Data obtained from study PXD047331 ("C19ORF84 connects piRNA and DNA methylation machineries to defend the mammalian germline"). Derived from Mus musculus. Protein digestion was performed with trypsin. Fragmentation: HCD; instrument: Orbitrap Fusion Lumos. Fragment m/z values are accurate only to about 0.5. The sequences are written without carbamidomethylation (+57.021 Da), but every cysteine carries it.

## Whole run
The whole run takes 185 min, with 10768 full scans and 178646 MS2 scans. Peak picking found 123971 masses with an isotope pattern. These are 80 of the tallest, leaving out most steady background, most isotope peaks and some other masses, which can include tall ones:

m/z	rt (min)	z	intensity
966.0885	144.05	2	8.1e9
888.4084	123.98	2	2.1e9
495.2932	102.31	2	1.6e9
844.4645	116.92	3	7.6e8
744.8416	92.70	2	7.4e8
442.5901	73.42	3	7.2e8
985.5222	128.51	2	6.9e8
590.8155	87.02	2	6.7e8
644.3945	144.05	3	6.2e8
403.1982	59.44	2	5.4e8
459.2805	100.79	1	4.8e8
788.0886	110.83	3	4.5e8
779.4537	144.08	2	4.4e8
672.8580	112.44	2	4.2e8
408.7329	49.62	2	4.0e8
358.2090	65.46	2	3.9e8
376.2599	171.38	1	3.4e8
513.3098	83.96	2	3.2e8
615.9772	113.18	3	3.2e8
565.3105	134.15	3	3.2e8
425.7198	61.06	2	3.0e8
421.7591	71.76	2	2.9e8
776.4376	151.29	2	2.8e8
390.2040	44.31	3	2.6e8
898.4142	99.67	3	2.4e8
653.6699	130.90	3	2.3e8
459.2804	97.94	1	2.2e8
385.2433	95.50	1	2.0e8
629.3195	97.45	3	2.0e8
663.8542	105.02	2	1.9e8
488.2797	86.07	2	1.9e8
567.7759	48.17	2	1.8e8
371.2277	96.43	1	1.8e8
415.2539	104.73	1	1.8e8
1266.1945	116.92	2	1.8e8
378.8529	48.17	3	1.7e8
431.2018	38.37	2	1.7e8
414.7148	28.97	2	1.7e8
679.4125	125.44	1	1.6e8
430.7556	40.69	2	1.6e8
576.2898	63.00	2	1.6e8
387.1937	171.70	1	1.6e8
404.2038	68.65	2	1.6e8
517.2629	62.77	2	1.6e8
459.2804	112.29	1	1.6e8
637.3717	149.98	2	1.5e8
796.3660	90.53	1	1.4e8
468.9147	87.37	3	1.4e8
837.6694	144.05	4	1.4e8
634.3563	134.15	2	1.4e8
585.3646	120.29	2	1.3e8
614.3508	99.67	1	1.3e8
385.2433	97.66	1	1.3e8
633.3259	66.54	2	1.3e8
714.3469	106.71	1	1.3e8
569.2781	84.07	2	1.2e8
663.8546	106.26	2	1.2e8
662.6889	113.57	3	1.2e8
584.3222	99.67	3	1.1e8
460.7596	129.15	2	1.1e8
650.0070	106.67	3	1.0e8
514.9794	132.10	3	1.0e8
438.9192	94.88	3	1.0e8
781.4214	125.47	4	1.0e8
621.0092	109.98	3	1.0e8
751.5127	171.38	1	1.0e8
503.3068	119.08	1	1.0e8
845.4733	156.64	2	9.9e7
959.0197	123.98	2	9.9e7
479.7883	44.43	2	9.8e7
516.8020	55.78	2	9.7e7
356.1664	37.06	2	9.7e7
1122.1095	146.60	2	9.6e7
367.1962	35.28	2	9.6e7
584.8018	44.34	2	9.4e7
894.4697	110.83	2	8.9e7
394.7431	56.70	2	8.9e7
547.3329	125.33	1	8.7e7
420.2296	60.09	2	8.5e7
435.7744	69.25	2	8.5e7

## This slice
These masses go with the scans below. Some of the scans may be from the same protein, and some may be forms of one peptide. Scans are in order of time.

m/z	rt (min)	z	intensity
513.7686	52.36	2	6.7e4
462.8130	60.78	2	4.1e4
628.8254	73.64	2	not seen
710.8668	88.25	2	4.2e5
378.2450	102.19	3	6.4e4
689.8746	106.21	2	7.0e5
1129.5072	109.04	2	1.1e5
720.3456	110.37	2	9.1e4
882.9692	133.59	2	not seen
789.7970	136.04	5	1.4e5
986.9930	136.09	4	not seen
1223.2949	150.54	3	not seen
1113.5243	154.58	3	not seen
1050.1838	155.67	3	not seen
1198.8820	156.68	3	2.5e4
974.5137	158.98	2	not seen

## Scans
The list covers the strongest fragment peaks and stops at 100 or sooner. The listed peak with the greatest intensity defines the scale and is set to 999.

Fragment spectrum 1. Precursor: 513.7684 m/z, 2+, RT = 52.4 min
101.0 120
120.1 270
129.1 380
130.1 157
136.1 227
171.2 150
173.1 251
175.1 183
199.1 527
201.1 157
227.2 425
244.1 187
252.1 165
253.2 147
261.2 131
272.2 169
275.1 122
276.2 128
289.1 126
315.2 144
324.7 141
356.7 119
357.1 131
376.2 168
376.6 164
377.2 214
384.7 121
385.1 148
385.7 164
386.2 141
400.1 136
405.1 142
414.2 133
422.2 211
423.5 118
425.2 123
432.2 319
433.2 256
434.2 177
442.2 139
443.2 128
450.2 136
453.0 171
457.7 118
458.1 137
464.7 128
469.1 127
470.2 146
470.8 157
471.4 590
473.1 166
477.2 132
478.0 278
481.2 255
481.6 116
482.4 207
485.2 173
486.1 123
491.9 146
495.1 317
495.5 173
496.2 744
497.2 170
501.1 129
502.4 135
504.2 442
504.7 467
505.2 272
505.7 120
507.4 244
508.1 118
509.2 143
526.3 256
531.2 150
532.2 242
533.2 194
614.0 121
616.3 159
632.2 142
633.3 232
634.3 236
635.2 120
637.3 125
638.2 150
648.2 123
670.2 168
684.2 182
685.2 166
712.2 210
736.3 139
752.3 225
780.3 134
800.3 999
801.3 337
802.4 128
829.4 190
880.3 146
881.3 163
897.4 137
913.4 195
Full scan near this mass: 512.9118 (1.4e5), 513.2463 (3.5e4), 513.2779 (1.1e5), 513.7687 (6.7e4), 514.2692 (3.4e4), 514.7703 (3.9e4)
Proposed peptide: ILYQSM[Oxidation]QK
Confidence in the match: high
Alternative assignments: nothing close
From: General transcription factor 3C polypeptide 4 (Gtf3c4, Q8BMQ2)
Identified fragments: 800.3 y6, 199.1 a2, 504.7 prec-H2O++, 227.2 b2, 129.1 y1-H2O, 801.3 y6 isotope, 136.1 imm Y, 752.3 b6, 422.2 y3, 913.4 y7, 880.3 b7, 509.2 y4, 637.3 y5, 275.1 y2

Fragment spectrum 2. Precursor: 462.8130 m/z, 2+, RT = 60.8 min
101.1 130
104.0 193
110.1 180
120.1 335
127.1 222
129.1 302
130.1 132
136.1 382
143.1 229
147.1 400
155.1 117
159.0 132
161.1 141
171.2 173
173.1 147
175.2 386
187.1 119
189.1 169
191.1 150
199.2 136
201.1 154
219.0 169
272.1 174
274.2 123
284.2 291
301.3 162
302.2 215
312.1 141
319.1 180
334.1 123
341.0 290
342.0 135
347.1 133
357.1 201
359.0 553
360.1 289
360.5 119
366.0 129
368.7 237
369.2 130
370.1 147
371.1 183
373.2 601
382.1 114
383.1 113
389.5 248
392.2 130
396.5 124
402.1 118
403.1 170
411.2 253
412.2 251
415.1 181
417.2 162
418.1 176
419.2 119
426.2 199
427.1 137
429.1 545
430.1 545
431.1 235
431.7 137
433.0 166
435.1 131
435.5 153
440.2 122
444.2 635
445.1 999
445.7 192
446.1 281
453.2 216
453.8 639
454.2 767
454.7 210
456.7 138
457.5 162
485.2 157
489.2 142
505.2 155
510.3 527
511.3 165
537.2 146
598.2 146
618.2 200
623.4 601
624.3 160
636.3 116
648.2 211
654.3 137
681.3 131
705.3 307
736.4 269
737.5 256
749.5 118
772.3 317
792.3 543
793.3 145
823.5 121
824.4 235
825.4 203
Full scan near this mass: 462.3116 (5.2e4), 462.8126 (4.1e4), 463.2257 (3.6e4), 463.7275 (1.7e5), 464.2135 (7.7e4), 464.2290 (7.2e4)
Proposed peptide: unidentified

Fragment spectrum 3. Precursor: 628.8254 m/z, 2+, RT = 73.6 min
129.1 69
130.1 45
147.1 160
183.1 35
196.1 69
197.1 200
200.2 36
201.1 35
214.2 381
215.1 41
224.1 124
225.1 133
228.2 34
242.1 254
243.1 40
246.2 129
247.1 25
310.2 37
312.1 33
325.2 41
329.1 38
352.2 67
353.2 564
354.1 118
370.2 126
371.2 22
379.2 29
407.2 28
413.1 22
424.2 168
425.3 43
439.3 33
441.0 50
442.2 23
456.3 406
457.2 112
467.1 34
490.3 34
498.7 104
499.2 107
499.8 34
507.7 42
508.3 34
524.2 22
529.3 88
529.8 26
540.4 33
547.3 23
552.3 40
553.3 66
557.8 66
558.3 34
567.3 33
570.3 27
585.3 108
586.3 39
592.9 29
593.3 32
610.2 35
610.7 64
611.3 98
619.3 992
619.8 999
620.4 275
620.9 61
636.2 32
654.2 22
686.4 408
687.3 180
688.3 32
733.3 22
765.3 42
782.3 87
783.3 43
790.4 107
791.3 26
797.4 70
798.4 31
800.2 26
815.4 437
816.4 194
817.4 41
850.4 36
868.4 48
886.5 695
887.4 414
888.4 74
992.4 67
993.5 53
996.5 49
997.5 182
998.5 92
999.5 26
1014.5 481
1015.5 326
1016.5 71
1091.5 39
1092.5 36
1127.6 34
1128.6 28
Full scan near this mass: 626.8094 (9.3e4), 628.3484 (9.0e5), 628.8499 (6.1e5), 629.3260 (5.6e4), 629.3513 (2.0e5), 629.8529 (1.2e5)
Proposed peptide: QLSQQHM[Oxidation]QIK
Confidence in the match: medium
Alternative assignments: nothing close
From: Angiopoietin-related protein 3 (Angptl3, Q9R182), if the peptide is right
Identified fragments: 619.8 prec-H2O++, 214.2 a2, 1015.5 y8, 242.1 b2, 997.5 b8, 147.1 y1, 225.1 b2-NH3, 370.2 y3-H2O, 224.1 b2-H2O, 457.2 b4, 585.3 b5, 499.2 b8++ or y8-H2O++, 1016.5 y8 isotope, 129.1 y1-H2O, 586.3 b5 isotope, 329.1 b3, 312.1 b3-NH3, 567.3 b5-H2O, 439.3 b4-H2O

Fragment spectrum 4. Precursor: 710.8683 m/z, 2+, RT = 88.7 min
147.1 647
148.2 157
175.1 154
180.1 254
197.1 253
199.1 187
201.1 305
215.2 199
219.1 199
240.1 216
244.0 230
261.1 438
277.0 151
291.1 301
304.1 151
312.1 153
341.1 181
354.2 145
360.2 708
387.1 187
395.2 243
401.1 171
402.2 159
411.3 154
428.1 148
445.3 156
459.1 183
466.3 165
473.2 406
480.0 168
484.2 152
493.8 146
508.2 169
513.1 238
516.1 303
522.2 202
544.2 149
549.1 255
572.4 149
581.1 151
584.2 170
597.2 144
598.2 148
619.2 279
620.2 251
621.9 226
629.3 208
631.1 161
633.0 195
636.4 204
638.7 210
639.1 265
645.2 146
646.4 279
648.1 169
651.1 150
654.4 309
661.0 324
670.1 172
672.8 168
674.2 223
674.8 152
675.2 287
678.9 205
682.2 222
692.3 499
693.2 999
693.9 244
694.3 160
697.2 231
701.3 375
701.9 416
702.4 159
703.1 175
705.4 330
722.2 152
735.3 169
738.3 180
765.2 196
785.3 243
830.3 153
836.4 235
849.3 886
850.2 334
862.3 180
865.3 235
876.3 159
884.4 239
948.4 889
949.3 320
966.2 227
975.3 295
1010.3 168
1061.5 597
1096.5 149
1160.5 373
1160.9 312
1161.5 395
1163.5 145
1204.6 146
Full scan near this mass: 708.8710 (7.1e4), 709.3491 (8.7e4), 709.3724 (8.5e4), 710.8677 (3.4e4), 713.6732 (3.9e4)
Proposed peptide: LM[Oxidation]VLVNNVEM[Oxidation]AR
Confidence in the match: high
Alternative assignments: nothing close
From: DNA polymerase delta catalytic subunit (Pold1, P52431)
Identified fragments: 948.4 y8, 849.3 y7, 360.2 b3, 1061.5 y9, 261.1 b2, 701.9 prec-H2O++, 473.2 b4, 1160.5 y10, 850.2 y7 isotope, 949.3 y8 isotope, 654.4 y11++, 522.2 y4, 735.3 y6, 445.3 a4, 175.1 y1, 572.4 b5, 544.2 a5

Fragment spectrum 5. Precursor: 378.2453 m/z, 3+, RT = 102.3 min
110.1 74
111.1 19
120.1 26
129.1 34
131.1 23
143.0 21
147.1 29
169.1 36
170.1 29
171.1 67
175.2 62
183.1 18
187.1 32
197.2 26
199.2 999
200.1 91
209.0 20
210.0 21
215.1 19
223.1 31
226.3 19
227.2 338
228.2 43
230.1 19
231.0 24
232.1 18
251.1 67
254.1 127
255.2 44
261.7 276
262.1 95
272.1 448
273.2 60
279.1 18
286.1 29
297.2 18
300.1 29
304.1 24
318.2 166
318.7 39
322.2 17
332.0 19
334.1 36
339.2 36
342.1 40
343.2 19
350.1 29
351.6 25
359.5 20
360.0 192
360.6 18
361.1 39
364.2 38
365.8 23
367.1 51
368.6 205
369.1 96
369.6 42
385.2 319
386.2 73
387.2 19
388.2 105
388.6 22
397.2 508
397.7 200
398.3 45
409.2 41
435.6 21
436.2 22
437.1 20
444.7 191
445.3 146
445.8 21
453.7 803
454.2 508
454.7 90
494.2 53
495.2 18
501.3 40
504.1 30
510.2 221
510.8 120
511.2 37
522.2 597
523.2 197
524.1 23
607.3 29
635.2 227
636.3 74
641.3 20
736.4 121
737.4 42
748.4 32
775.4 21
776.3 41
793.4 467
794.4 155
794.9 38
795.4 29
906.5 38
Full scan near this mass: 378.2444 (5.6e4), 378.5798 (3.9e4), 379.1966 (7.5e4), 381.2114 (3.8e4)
Proposed peptide: LLLGTLHLPR
Confidence in the match: high
Alternative assignments: nothing close
From: Negative elongation factor A (Nelfa, Q8BG30)
Identified fragments: 199.2 a2, 453.7 y8++, 522.2 y4, 793.4 y7, 272.1 y2, 227.2 b2, 385.2 y3, 261.7 y4++, 635.2 y5, 510.2 y9++, 368.6 y6++, 397.7 y7++, 523.2 y4 isotope, 444.7 y8-H2O++, 318.2 y5++, 794.4 y7 isotope, 254.1 y2-H2O, 736.4 y6, 388.2 y7-H2O++, 110.1 imm H, 636.3 y5 isotope, 386.2 y3 isotope, 175.2 y1, 737.4 y6 isotope, 906.5 y8, 748.4 b7

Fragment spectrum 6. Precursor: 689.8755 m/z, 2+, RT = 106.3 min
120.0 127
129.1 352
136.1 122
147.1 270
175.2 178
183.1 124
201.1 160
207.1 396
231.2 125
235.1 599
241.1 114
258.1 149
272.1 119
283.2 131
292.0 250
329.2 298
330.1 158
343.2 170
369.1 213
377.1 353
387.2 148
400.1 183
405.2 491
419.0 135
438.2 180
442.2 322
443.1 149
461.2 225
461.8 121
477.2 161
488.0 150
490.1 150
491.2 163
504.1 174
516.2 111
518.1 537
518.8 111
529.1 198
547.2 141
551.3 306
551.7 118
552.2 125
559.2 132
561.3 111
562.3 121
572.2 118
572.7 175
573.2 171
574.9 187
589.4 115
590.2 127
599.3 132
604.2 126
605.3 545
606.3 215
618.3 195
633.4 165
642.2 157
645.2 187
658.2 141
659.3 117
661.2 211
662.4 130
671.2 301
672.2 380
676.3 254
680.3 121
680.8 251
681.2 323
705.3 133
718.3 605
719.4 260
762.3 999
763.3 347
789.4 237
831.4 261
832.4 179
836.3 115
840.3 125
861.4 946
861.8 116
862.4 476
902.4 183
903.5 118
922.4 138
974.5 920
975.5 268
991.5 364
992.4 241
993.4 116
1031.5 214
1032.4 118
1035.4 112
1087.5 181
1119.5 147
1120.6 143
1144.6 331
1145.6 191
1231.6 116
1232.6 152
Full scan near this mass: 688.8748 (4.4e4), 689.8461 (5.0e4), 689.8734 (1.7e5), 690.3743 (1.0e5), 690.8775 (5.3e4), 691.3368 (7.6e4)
Proposed peptide: M[Oxidation]SGLIVGSAFGPVK
Confidence in the match: high
Alternative assignments: nothing close
From: General transcription factor 3C polypeptide 4 (Gtf3c4, Q8BMQ2)
Identified fragments: 762.3 y8, 861.4 y9, 974.5 y10, 235.1 b2, 518.1 b5, 405.2 b4, 207.1 a2, 377.1 a4, 129.1 y1-H2O, 763.3 y8 isotope, 1144.6 y12, 681.2 prec-H2O++, 147.1 y1, 975.5 y10 isotope, 292.0 b3, 618.3 y6, 1145.6 y12 isotope, 400.1 y4, 1087.5 y11, 343.2 y3, 1232.6 b13, 490.1 a5, 387.2 b4-H2O, 547.2 y5, 705.3 y7, 599.3 b6-H2O, 1231.6 y13

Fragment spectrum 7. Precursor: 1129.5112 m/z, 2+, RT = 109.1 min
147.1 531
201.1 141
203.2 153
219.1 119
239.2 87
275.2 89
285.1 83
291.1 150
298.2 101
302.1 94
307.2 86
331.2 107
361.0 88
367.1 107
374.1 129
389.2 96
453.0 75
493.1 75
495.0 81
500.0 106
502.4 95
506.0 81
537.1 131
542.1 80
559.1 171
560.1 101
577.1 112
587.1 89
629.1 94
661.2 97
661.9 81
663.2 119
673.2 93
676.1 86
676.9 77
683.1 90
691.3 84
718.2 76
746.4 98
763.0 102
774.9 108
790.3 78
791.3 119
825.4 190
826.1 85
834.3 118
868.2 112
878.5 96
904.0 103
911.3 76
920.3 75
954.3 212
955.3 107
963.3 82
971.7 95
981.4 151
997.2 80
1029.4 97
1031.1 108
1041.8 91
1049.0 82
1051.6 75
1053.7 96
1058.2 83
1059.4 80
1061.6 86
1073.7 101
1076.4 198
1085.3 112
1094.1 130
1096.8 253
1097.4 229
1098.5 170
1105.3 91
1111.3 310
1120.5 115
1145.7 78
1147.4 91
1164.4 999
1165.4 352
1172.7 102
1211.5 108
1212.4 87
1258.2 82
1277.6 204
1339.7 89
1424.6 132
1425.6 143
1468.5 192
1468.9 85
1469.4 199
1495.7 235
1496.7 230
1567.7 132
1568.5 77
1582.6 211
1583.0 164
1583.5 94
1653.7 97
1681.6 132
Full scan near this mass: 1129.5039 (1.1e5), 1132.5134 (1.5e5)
Proposed peptide: VSECEASAM[Oxidation]LPLECQYLNK
Confidence in the match: high
Alternative assignments: nothing close
From: Negative elongation factor A (Nelfa, Q8BG30)
Identified fragments: 1164.4 y9, 147.1 y1, 1165.4 y9 isotope, 1495.7 y12, 1496.7 y12 isotope, 954.3 y7, 1582.6 y13, 1277.6 y10, 1076.4 b10-H2O, 825.4 y6, 981.4 b9, 1425.6 y11 isotope, 1424.6 y11, 537.1 y4, 374.1 y3, 834.3 b8, 1120.5 prec-H2O++, 577.1 a5, 955.3 y7 isotope, 1653.7 y14, 587.1 b5-H2O, 676.1 b6, 963.3 b9-H2O

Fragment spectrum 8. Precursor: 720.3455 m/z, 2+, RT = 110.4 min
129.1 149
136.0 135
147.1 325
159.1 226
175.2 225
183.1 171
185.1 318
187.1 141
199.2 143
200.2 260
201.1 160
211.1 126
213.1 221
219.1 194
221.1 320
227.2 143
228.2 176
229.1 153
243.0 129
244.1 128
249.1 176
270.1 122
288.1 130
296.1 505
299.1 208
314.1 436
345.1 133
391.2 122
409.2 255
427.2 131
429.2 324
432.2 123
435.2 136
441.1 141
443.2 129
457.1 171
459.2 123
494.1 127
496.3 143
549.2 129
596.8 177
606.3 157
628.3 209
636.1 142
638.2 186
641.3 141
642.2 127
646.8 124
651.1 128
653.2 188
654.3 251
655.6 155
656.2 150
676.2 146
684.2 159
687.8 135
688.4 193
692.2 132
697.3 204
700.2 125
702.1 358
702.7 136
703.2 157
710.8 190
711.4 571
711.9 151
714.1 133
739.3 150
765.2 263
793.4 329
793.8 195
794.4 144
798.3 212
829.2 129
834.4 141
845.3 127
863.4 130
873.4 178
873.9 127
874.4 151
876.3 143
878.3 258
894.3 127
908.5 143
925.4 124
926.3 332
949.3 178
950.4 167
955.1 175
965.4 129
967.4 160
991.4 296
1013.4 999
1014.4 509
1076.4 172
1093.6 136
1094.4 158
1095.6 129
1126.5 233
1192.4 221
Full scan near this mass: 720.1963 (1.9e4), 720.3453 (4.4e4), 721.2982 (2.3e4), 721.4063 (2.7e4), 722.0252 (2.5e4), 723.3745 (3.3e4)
Proposed peptide: DPTISQTFM[Oxidation]LDR
Confidence in the match: high
Alternative assignments: nothing close
From: General transcription factor 3C polypeptide 4 (Gtf3c4, Q8BMQ2)
Identified fragments: 1013.4 y8, 711.4 prec-H2O++, 1014.4 y8 isotope, 296.1 b3-H2O, 314.1 b3, 926.3 y7, 185.1 a2, 409.2 b4-H2O, 1126.5 y9, 175.2 y1, 213.1 b2, 798.3 y6, 697.3 y5, 873.4 b8-NH3, 496.3 b5-H2O, 427.2 b4

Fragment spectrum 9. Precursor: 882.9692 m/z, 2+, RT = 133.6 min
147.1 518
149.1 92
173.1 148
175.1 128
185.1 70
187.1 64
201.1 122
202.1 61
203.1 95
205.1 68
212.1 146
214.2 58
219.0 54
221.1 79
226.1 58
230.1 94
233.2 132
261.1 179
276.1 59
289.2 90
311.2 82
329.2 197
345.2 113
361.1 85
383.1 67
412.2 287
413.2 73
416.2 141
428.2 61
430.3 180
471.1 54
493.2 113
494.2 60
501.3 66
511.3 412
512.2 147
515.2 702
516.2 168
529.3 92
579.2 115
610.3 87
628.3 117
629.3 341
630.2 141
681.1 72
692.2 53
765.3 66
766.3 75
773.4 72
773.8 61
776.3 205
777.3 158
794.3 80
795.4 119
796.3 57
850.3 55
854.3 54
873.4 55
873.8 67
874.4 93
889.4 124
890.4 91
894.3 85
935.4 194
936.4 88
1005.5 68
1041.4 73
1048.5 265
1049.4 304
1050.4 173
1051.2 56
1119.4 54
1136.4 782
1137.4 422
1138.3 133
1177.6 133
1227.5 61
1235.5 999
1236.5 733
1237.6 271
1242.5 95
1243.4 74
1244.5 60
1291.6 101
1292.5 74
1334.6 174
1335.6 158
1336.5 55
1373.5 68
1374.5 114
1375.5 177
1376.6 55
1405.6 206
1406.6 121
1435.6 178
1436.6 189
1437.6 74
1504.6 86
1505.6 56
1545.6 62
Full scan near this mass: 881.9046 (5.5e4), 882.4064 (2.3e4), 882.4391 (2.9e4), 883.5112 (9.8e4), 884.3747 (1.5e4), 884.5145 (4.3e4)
Proposed peptide: IFVNNELNELYAGLR
Confidence in the match: fairly high
Alternative assignments: nothing close
From: 12S rRNA N(4)-cytidine methyltransferase METTL15 (Mettl15, Q9DCL4)
Identified fragments: 1048.5 y9, 1405.6 y12, 935.4 y8, 261.1 b2, 416.2 y4, 1177.6 y10, 233.2 a2, 175.1 y1, 1406.6 y12 isotope, 579.2 y5, 345.2 y3, 1291.6 y11, 936.4 y8 isotope, 1504.6 y13, 1292.5 y11 isotope, 1505.6 y13 isotope, 692.2 y6

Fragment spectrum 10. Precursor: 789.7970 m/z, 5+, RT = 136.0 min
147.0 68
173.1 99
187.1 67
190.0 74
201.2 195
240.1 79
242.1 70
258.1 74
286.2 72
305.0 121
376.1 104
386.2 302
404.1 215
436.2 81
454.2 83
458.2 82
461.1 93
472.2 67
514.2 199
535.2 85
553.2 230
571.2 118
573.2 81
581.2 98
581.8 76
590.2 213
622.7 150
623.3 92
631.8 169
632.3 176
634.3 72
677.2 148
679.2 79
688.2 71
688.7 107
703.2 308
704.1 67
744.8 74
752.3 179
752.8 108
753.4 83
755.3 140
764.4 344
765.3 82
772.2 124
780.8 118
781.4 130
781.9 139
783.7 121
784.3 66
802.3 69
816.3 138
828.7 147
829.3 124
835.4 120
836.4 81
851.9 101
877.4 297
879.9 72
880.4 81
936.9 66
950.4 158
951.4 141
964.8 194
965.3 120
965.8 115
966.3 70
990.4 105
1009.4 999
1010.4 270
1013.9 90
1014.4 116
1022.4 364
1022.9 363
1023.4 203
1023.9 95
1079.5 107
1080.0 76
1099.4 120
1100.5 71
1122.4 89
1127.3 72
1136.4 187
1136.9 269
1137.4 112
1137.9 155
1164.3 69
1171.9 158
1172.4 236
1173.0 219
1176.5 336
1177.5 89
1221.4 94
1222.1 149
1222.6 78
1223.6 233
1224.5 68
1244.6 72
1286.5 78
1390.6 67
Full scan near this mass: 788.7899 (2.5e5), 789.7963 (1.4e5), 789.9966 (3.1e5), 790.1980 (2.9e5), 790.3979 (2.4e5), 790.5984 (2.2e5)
Proposed peptide: VTSAIHLIDPNTLQVADIDGNTFWSHPFNSLCHPK
Confidence in the match: high
Alternative assignments: nothing close
From: 60S ribosomal export protein NMD3 (Nmd3, Q99L48)
Identified fragments: 1009.4 b19++, 1022.4 y17++, 1136.9 y19++ or b22-NH3++, 1172.4 y20++, 201.2 b2, 631.8 b12++, 950.4 b9, 1222.1 y21++, 755.3 y12++, 781.9 y20+++, 835.4 b8, 1099.4 y9, 688.7 b13++, 1079.5 y18++, 173.1 a2, 454.2 b5-H2O, 836.4 b8 isotope, 1244.6 b12-H2O, 1100.5 y9 isotope, 147.0 y1, 472.2 b5

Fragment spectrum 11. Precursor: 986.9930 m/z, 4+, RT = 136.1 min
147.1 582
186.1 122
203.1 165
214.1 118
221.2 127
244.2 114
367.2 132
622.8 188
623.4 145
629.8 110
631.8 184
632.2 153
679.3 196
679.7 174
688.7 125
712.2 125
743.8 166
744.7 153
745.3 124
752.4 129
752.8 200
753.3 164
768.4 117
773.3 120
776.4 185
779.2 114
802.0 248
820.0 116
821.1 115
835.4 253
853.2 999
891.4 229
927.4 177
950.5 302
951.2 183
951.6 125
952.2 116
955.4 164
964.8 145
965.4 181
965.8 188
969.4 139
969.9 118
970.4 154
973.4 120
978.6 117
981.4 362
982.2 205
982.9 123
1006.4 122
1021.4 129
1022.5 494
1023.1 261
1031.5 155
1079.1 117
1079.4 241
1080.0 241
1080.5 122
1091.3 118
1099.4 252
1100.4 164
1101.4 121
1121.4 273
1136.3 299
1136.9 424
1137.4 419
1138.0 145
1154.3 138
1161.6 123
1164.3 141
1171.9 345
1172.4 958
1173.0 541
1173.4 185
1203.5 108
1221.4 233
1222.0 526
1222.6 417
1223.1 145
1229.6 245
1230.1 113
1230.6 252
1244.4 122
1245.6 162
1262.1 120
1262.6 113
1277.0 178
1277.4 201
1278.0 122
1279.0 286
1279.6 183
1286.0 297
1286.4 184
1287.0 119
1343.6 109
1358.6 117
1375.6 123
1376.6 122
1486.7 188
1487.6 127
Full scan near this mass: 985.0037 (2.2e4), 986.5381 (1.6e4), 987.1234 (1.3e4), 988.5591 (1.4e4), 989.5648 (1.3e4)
The same neutral mass as scan 10, in a different charge state and at about the same time. Shared peaks include scan 10's b9, b12++, y1, y9, y17++, y18++, y20++ and y21++.
Proposed peptide: VTSAIHLIDPNTLQVADIDGNTFWSHPFNSLCHPK
Confidence in the match: fairly high
Alternative assignments: nothing close
From: 60S ribosomal export protein NMD3 (Nmd3, Q99L48)
Identified fragments: 1172.4 y20++, 147.1 y1, 1222.0 y21++, 1022.5 y17++, 1136.9 y19++, 950.5 b9, 835.4 b8, 1099.4 y9, 802.0 b15++, 631.8 b12++, 1100.4 y9 isotope, 1245.6 b12-NH3, 1375.6 b13, 1161.6 b11, 1376.6 b13 isotope, 1079.1 y18++, 244.2 y2, 1262.6 b12

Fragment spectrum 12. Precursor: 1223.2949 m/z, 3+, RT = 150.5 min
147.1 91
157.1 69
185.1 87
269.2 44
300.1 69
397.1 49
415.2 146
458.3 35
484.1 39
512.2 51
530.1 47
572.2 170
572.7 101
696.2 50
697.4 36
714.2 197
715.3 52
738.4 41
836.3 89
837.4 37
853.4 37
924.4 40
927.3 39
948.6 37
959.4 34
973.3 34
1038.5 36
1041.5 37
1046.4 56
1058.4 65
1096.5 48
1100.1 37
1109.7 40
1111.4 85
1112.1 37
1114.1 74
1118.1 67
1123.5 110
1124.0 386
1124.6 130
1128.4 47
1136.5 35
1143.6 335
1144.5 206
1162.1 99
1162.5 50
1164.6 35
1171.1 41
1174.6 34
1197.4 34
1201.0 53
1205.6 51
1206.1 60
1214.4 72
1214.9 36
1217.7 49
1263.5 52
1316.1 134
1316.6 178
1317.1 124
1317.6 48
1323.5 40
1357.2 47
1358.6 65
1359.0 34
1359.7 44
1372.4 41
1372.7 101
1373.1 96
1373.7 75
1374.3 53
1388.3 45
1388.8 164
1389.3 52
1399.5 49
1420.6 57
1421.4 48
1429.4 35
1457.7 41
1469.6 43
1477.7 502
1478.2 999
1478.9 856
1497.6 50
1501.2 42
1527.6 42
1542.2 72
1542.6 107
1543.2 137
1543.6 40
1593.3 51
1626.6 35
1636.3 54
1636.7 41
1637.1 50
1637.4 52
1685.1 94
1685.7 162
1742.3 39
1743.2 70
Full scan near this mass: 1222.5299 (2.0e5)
Proposed peptide: ALDPSTEPLIFQQLEIDHYVGSAPPLPEGPPPSR
Confidence in the match: high
Alternative assignments: nothing close
From: a variant or close relative of DNA polymerase delta catalytic subunit (Pold1, P52431)
Identified fragments: 1478.2 y27++, 1124.0 y31+++, 1143.6 y11, 1144.5 y11 isotope, 714.2 b7, 1316.6 y24++, 572.2 y11++, 1542.6 y28++, 1372.7 y25++, 1162.1 y32+++, 1685.1 y31++, 836.3 y8, 185.1 b2, 1214.4 y12, 300.1 b3, 1358.6 y14, 1046.4 y10, 1636.3 y30++, 715.3 b7 isotope, 696.2 b7-H2O, 397.1 b4, 1457.7 y15, 924.4 b9, 1742.3 y32++, 484.1 b5, 837.4 y8 isotope, 1429.4 y26++

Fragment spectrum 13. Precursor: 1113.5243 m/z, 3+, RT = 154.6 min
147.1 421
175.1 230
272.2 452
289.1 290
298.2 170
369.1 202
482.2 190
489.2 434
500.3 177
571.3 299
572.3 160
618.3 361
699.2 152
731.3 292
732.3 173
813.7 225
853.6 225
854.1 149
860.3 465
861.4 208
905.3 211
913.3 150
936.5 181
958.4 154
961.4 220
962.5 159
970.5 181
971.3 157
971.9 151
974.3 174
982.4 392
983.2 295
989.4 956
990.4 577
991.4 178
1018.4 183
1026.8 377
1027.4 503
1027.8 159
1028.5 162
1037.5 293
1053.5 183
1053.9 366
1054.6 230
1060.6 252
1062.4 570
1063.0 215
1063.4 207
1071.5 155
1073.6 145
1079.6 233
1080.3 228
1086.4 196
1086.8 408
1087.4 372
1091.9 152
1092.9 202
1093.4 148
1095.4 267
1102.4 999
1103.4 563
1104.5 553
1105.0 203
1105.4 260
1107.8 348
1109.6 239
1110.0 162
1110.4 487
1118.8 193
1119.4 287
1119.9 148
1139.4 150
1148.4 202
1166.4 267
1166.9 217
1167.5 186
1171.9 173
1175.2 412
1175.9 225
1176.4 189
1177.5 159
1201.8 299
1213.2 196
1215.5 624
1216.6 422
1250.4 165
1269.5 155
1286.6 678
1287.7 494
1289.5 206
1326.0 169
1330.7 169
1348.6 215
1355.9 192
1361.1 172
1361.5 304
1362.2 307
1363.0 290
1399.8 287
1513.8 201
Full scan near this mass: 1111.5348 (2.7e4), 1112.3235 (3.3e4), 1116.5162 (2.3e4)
Proposed peptide: GHLWDEDEPSPSQFEANLALLEEIEAENR
Confidence in the match: high
Alternative assignments: nothing close
From: DNA polymerase delta catalytic subunit (Pold1, P52431)
Identified fragments: 1102.4 y9, 989.4 y8, 1286.6 y11, 1215.5 y10, 990.4 y8 isotope, 1062.4 b19++, 1103.4 y9 isotope, 1027.4 b18++, 1287.7 y11 isotope, 860.3 y7, 489.2 y4, 1216.6 y10 isotope, 1086.8 y19++, 982.4 b8, 618.3 y5, 1107.8 prec-H2O+++, 1361.5 b24++, 983.2 b8 isotope, 731.3 y6, 289.1 y2, 1399.8 y12, 1166.4 b10, 175.1 y1, 961.4 b17-H2O++, 861.4 y7 isotope, 1148.4 b10-H2O, 1513.8 y13, 1053.5 b19-H2O++, 970.5 b17++, 732.3 y6 isotope, 1110.0 b20-H2O++, 1269.5 y11-NH3, 913.3 b16++

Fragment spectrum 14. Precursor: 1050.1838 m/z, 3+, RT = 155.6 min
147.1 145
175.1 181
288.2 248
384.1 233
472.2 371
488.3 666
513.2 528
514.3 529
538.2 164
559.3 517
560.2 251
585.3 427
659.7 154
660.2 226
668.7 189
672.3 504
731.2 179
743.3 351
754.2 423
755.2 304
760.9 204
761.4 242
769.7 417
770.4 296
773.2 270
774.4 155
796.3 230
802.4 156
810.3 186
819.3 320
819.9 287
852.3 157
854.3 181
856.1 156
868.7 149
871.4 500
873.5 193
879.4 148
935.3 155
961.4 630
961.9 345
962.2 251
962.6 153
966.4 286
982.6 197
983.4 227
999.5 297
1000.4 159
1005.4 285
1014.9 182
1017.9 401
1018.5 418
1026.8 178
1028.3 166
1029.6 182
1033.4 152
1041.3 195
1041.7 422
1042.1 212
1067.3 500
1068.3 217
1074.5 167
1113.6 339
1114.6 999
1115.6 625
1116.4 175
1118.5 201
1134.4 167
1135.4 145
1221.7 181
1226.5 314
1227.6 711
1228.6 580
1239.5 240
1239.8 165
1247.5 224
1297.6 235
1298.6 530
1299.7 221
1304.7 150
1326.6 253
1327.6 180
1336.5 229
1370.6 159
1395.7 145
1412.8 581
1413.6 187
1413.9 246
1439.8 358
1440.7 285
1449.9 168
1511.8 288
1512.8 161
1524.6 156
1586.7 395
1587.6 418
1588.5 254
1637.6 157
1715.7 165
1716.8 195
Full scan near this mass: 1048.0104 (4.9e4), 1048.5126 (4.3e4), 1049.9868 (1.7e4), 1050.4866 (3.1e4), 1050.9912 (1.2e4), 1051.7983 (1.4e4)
Proposed peptide: M[Oxidation]DGDRYPDTPTASDVVNALDQQALASILR
Confidence in the match: high
Alternative assignments: nothing close
From: 12S rRNA N(4)-cytidine methyltransferase METTL15 (Mettl15, Q9DCL4)
Identified fragments: 1114.6 y10, 1227.6 y11, 488.3 y4, 961.4 b18++, 1115.6 y10 isotope, 1412.8 y13, 1228.6 y11 isotope, 1298.6 y12, 559.3 y5, 672.3 y6, 1067.3 b9, 871.4 y8, 754.2 b6, 1041.7 y20++, 769.7 b14++, 1017.9 b19++, 743.3 y7, 819.3 b15++, 999.5 y9, 1511.8 y14, 966.4 b8, 560.2 y5 isotope, 288.2 y2, 1239.5 b23++, 1336.5 b12, 1247.5 b11-H2O, 1299.7 y12 isotope, 1068.3 b9 isotope, 760.9 b14-H2O++, 668.7 b12++, 810.3 b15-H2O++, 175.1 y1, 1512.8 y14 isotope, 1000.4 y9 isotope, 1637.6 b15, 868.7 b16++, 1395.7 y13-NH3

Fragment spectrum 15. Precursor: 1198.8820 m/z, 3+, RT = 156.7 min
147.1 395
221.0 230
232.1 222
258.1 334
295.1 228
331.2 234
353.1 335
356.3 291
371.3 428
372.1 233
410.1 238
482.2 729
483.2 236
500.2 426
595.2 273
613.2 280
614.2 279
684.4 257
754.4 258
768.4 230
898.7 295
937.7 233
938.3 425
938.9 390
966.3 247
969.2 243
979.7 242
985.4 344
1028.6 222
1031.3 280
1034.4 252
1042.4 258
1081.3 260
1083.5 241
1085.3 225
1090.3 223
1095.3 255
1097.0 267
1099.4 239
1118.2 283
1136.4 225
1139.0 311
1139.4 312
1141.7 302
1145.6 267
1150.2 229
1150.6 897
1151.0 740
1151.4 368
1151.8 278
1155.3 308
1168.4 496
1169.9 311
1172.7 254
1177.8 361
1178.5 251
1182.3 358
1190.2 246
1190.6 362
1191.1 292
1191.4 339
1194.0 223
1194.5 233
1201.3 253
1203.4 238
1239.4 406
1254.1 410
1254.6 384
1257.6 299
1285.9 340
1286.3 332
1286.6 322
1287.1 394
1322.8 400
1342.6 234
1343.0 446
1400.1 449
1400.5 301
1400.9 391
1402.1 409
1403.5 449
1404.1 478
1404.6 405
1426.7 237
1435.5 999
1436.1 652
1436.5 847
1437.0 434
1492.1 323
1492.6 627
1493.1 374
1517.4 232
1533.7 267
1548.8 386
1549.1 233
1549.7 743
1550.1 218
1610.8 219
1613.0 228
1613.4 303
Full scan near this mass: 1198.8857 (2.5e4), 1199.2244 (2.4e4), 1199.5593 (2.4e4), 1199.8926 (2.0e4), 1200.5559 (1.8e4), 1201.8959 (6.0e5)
Proposed peptide: EGALELLADLCENM[Oxidation]DNAADFCQLSGM[Oxidation]HLLVGR
Confidence in the match: fairly high
Alternative assignments: nothing close
From: Hsp70-binding protein 1 (Hspbp1, Q99P31)
Identified fragments: 1435.5 y25++, 371.3 b4, 500.2 b5, 938.3 b17++, 985.4 y9, 1285.9 y22++, 258.1 b3, 1492.1 y26++, 898.7 y8, 1031.3 b19++, 613.2 b6, 595.2 b6-H2O, 1533.7 y13, 331.2 y3, 1613.0 y28++, 232.1 y2

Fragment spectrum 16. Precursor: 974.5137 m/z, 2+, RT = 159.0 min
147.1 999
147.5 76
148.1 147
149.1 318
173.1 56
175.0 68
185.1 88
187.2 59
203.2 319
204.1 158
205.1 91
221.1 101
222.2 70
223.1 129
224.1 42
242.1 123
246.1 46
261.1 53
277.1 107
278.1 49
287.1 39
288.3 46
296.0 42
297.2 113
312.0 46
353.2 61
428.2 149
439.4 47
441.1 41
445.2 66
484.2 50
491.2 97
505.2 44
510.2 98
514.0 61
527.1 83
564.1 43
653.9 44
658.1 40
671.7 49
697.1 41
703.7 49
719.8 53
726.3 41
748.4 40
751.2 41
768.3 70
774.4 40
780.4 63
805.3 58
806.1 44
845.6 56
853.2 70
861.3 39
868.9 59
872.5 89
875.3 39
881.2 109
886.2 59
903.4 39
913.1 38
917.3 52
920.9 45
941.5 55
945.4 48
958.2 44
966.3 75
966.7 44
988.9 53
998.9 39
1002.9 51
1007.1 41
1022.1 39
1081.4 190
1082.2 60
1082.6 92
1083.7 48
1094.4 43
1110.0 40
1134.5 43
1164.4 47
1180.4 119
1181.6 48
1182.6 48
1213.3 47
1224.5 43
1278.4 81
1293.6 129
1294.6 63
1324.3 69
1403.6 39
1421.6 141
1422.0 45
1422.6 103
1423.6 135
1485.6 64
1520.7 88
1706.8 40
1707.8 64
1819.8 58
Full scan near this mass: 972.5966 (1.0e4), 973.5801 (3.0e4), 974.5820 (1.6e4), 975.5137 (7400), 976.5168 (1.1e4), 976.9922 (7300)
Proposed peptide: LQWVQLVDLTEIYGDR
Confidence in the match: high
Alternative assignments: nothing close
From: General transcription factor 3C polypeptide 4 (Gtf3c4, Q8BMQ2)
Identified fragments: 1081.4 y9, 428.2 b3, 1421.6 y12, 1293.6 y11, 242.1 b2, 1180.4 y10, 510.2 y4 or b4-NH3, 1520.7 y13, 527.1 b4, 966.3 y8, 768.3 b6, 853.2 y7, 175.0 y1, 1294.6 y11 isotope, 1706.8 y14, 1403.6 y12-H2O

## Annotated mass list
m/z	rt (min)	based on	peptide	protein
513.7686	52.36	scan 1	ILYQSM[Oxidation]QK	Gtf3c4
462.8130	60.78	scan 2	unknown	-
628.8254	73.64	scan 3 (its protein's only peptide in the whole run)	QLSQQHM[Oxidation]QIK (uncertain)	Angptl3, if the peptide is right (rests on one peptide)
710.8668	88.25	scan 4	LM[Oxidation]VLVNNVEM[Oxidation]AR	Pold1
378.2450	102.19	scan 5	LLLGTLHLPR	Nelfa
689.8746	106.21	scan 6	M[Oxidation]SGLIVGSAFGPVK	Gtf3c4
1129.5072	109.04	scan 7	VSECEASAM[Oxidation]LPLECQYLNK	Nelfa
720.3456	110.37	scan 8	DPTISQTFM[Oxidation]LDR	Gtf3c4
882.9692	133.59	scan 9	IFVNNELNELYAGLR	Mettl15
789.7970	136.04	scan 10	VTSAIHLIDPNTLQVADIDGNTFWSHPFNSLCHPK	Nmd3
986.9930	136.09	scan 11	VTSAIHLIDPNTLQVADIDGNTFWSHPFNSLCHPK	Nmd3
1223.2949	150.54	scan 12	ALDPSTEPLIFQQLEIDHYVGSAPPLPEGPPPSR	a variant or close relative of Pold1
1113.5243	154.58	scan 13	GHLWDEDEPSPSQFEANLALLEEIEAENR	Pold1
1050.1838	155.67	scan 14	M[Oxidation]DGDRYPDTPTASDVVNALDQQALASILR	Mettl15
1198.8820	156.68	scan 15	EGALELLADLCENM[Oxidation]DNAADFCQLSGM[Oxidation]HLLVGR	Hspbp1
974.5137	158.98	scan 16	LQWVQLVDLTEIYGDR	Gtf3c4

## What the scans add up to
- Scans 1, 6, 8 and 16: 4 peptides of General transcription factor 3C polypeptide 4 (Gtf3c4, Q8BMQ2). These scans cover residues 134-145, 196-211, 324-337 and 579-586 of its 817 residues.
- Scans 4, 12 and 13: 3 peptides of DNA polymerase delta catalytic subunit (Pold1, P52431) or of its close relatives.
- Scans 5 and 7: 2 peptides of Negative elongation factor A (Nelfa, Q8BG30). These scans cover residues 56-65 and 128-146 of its 530 residues.
- Scans 9 and 14: 2 peptides of 12S rRNA N(4)-cytidine methyltransferase METTL15 (Mettl15, Q9DCL4). These scans cover residues 196-224 and 290-304 of its 406 residues.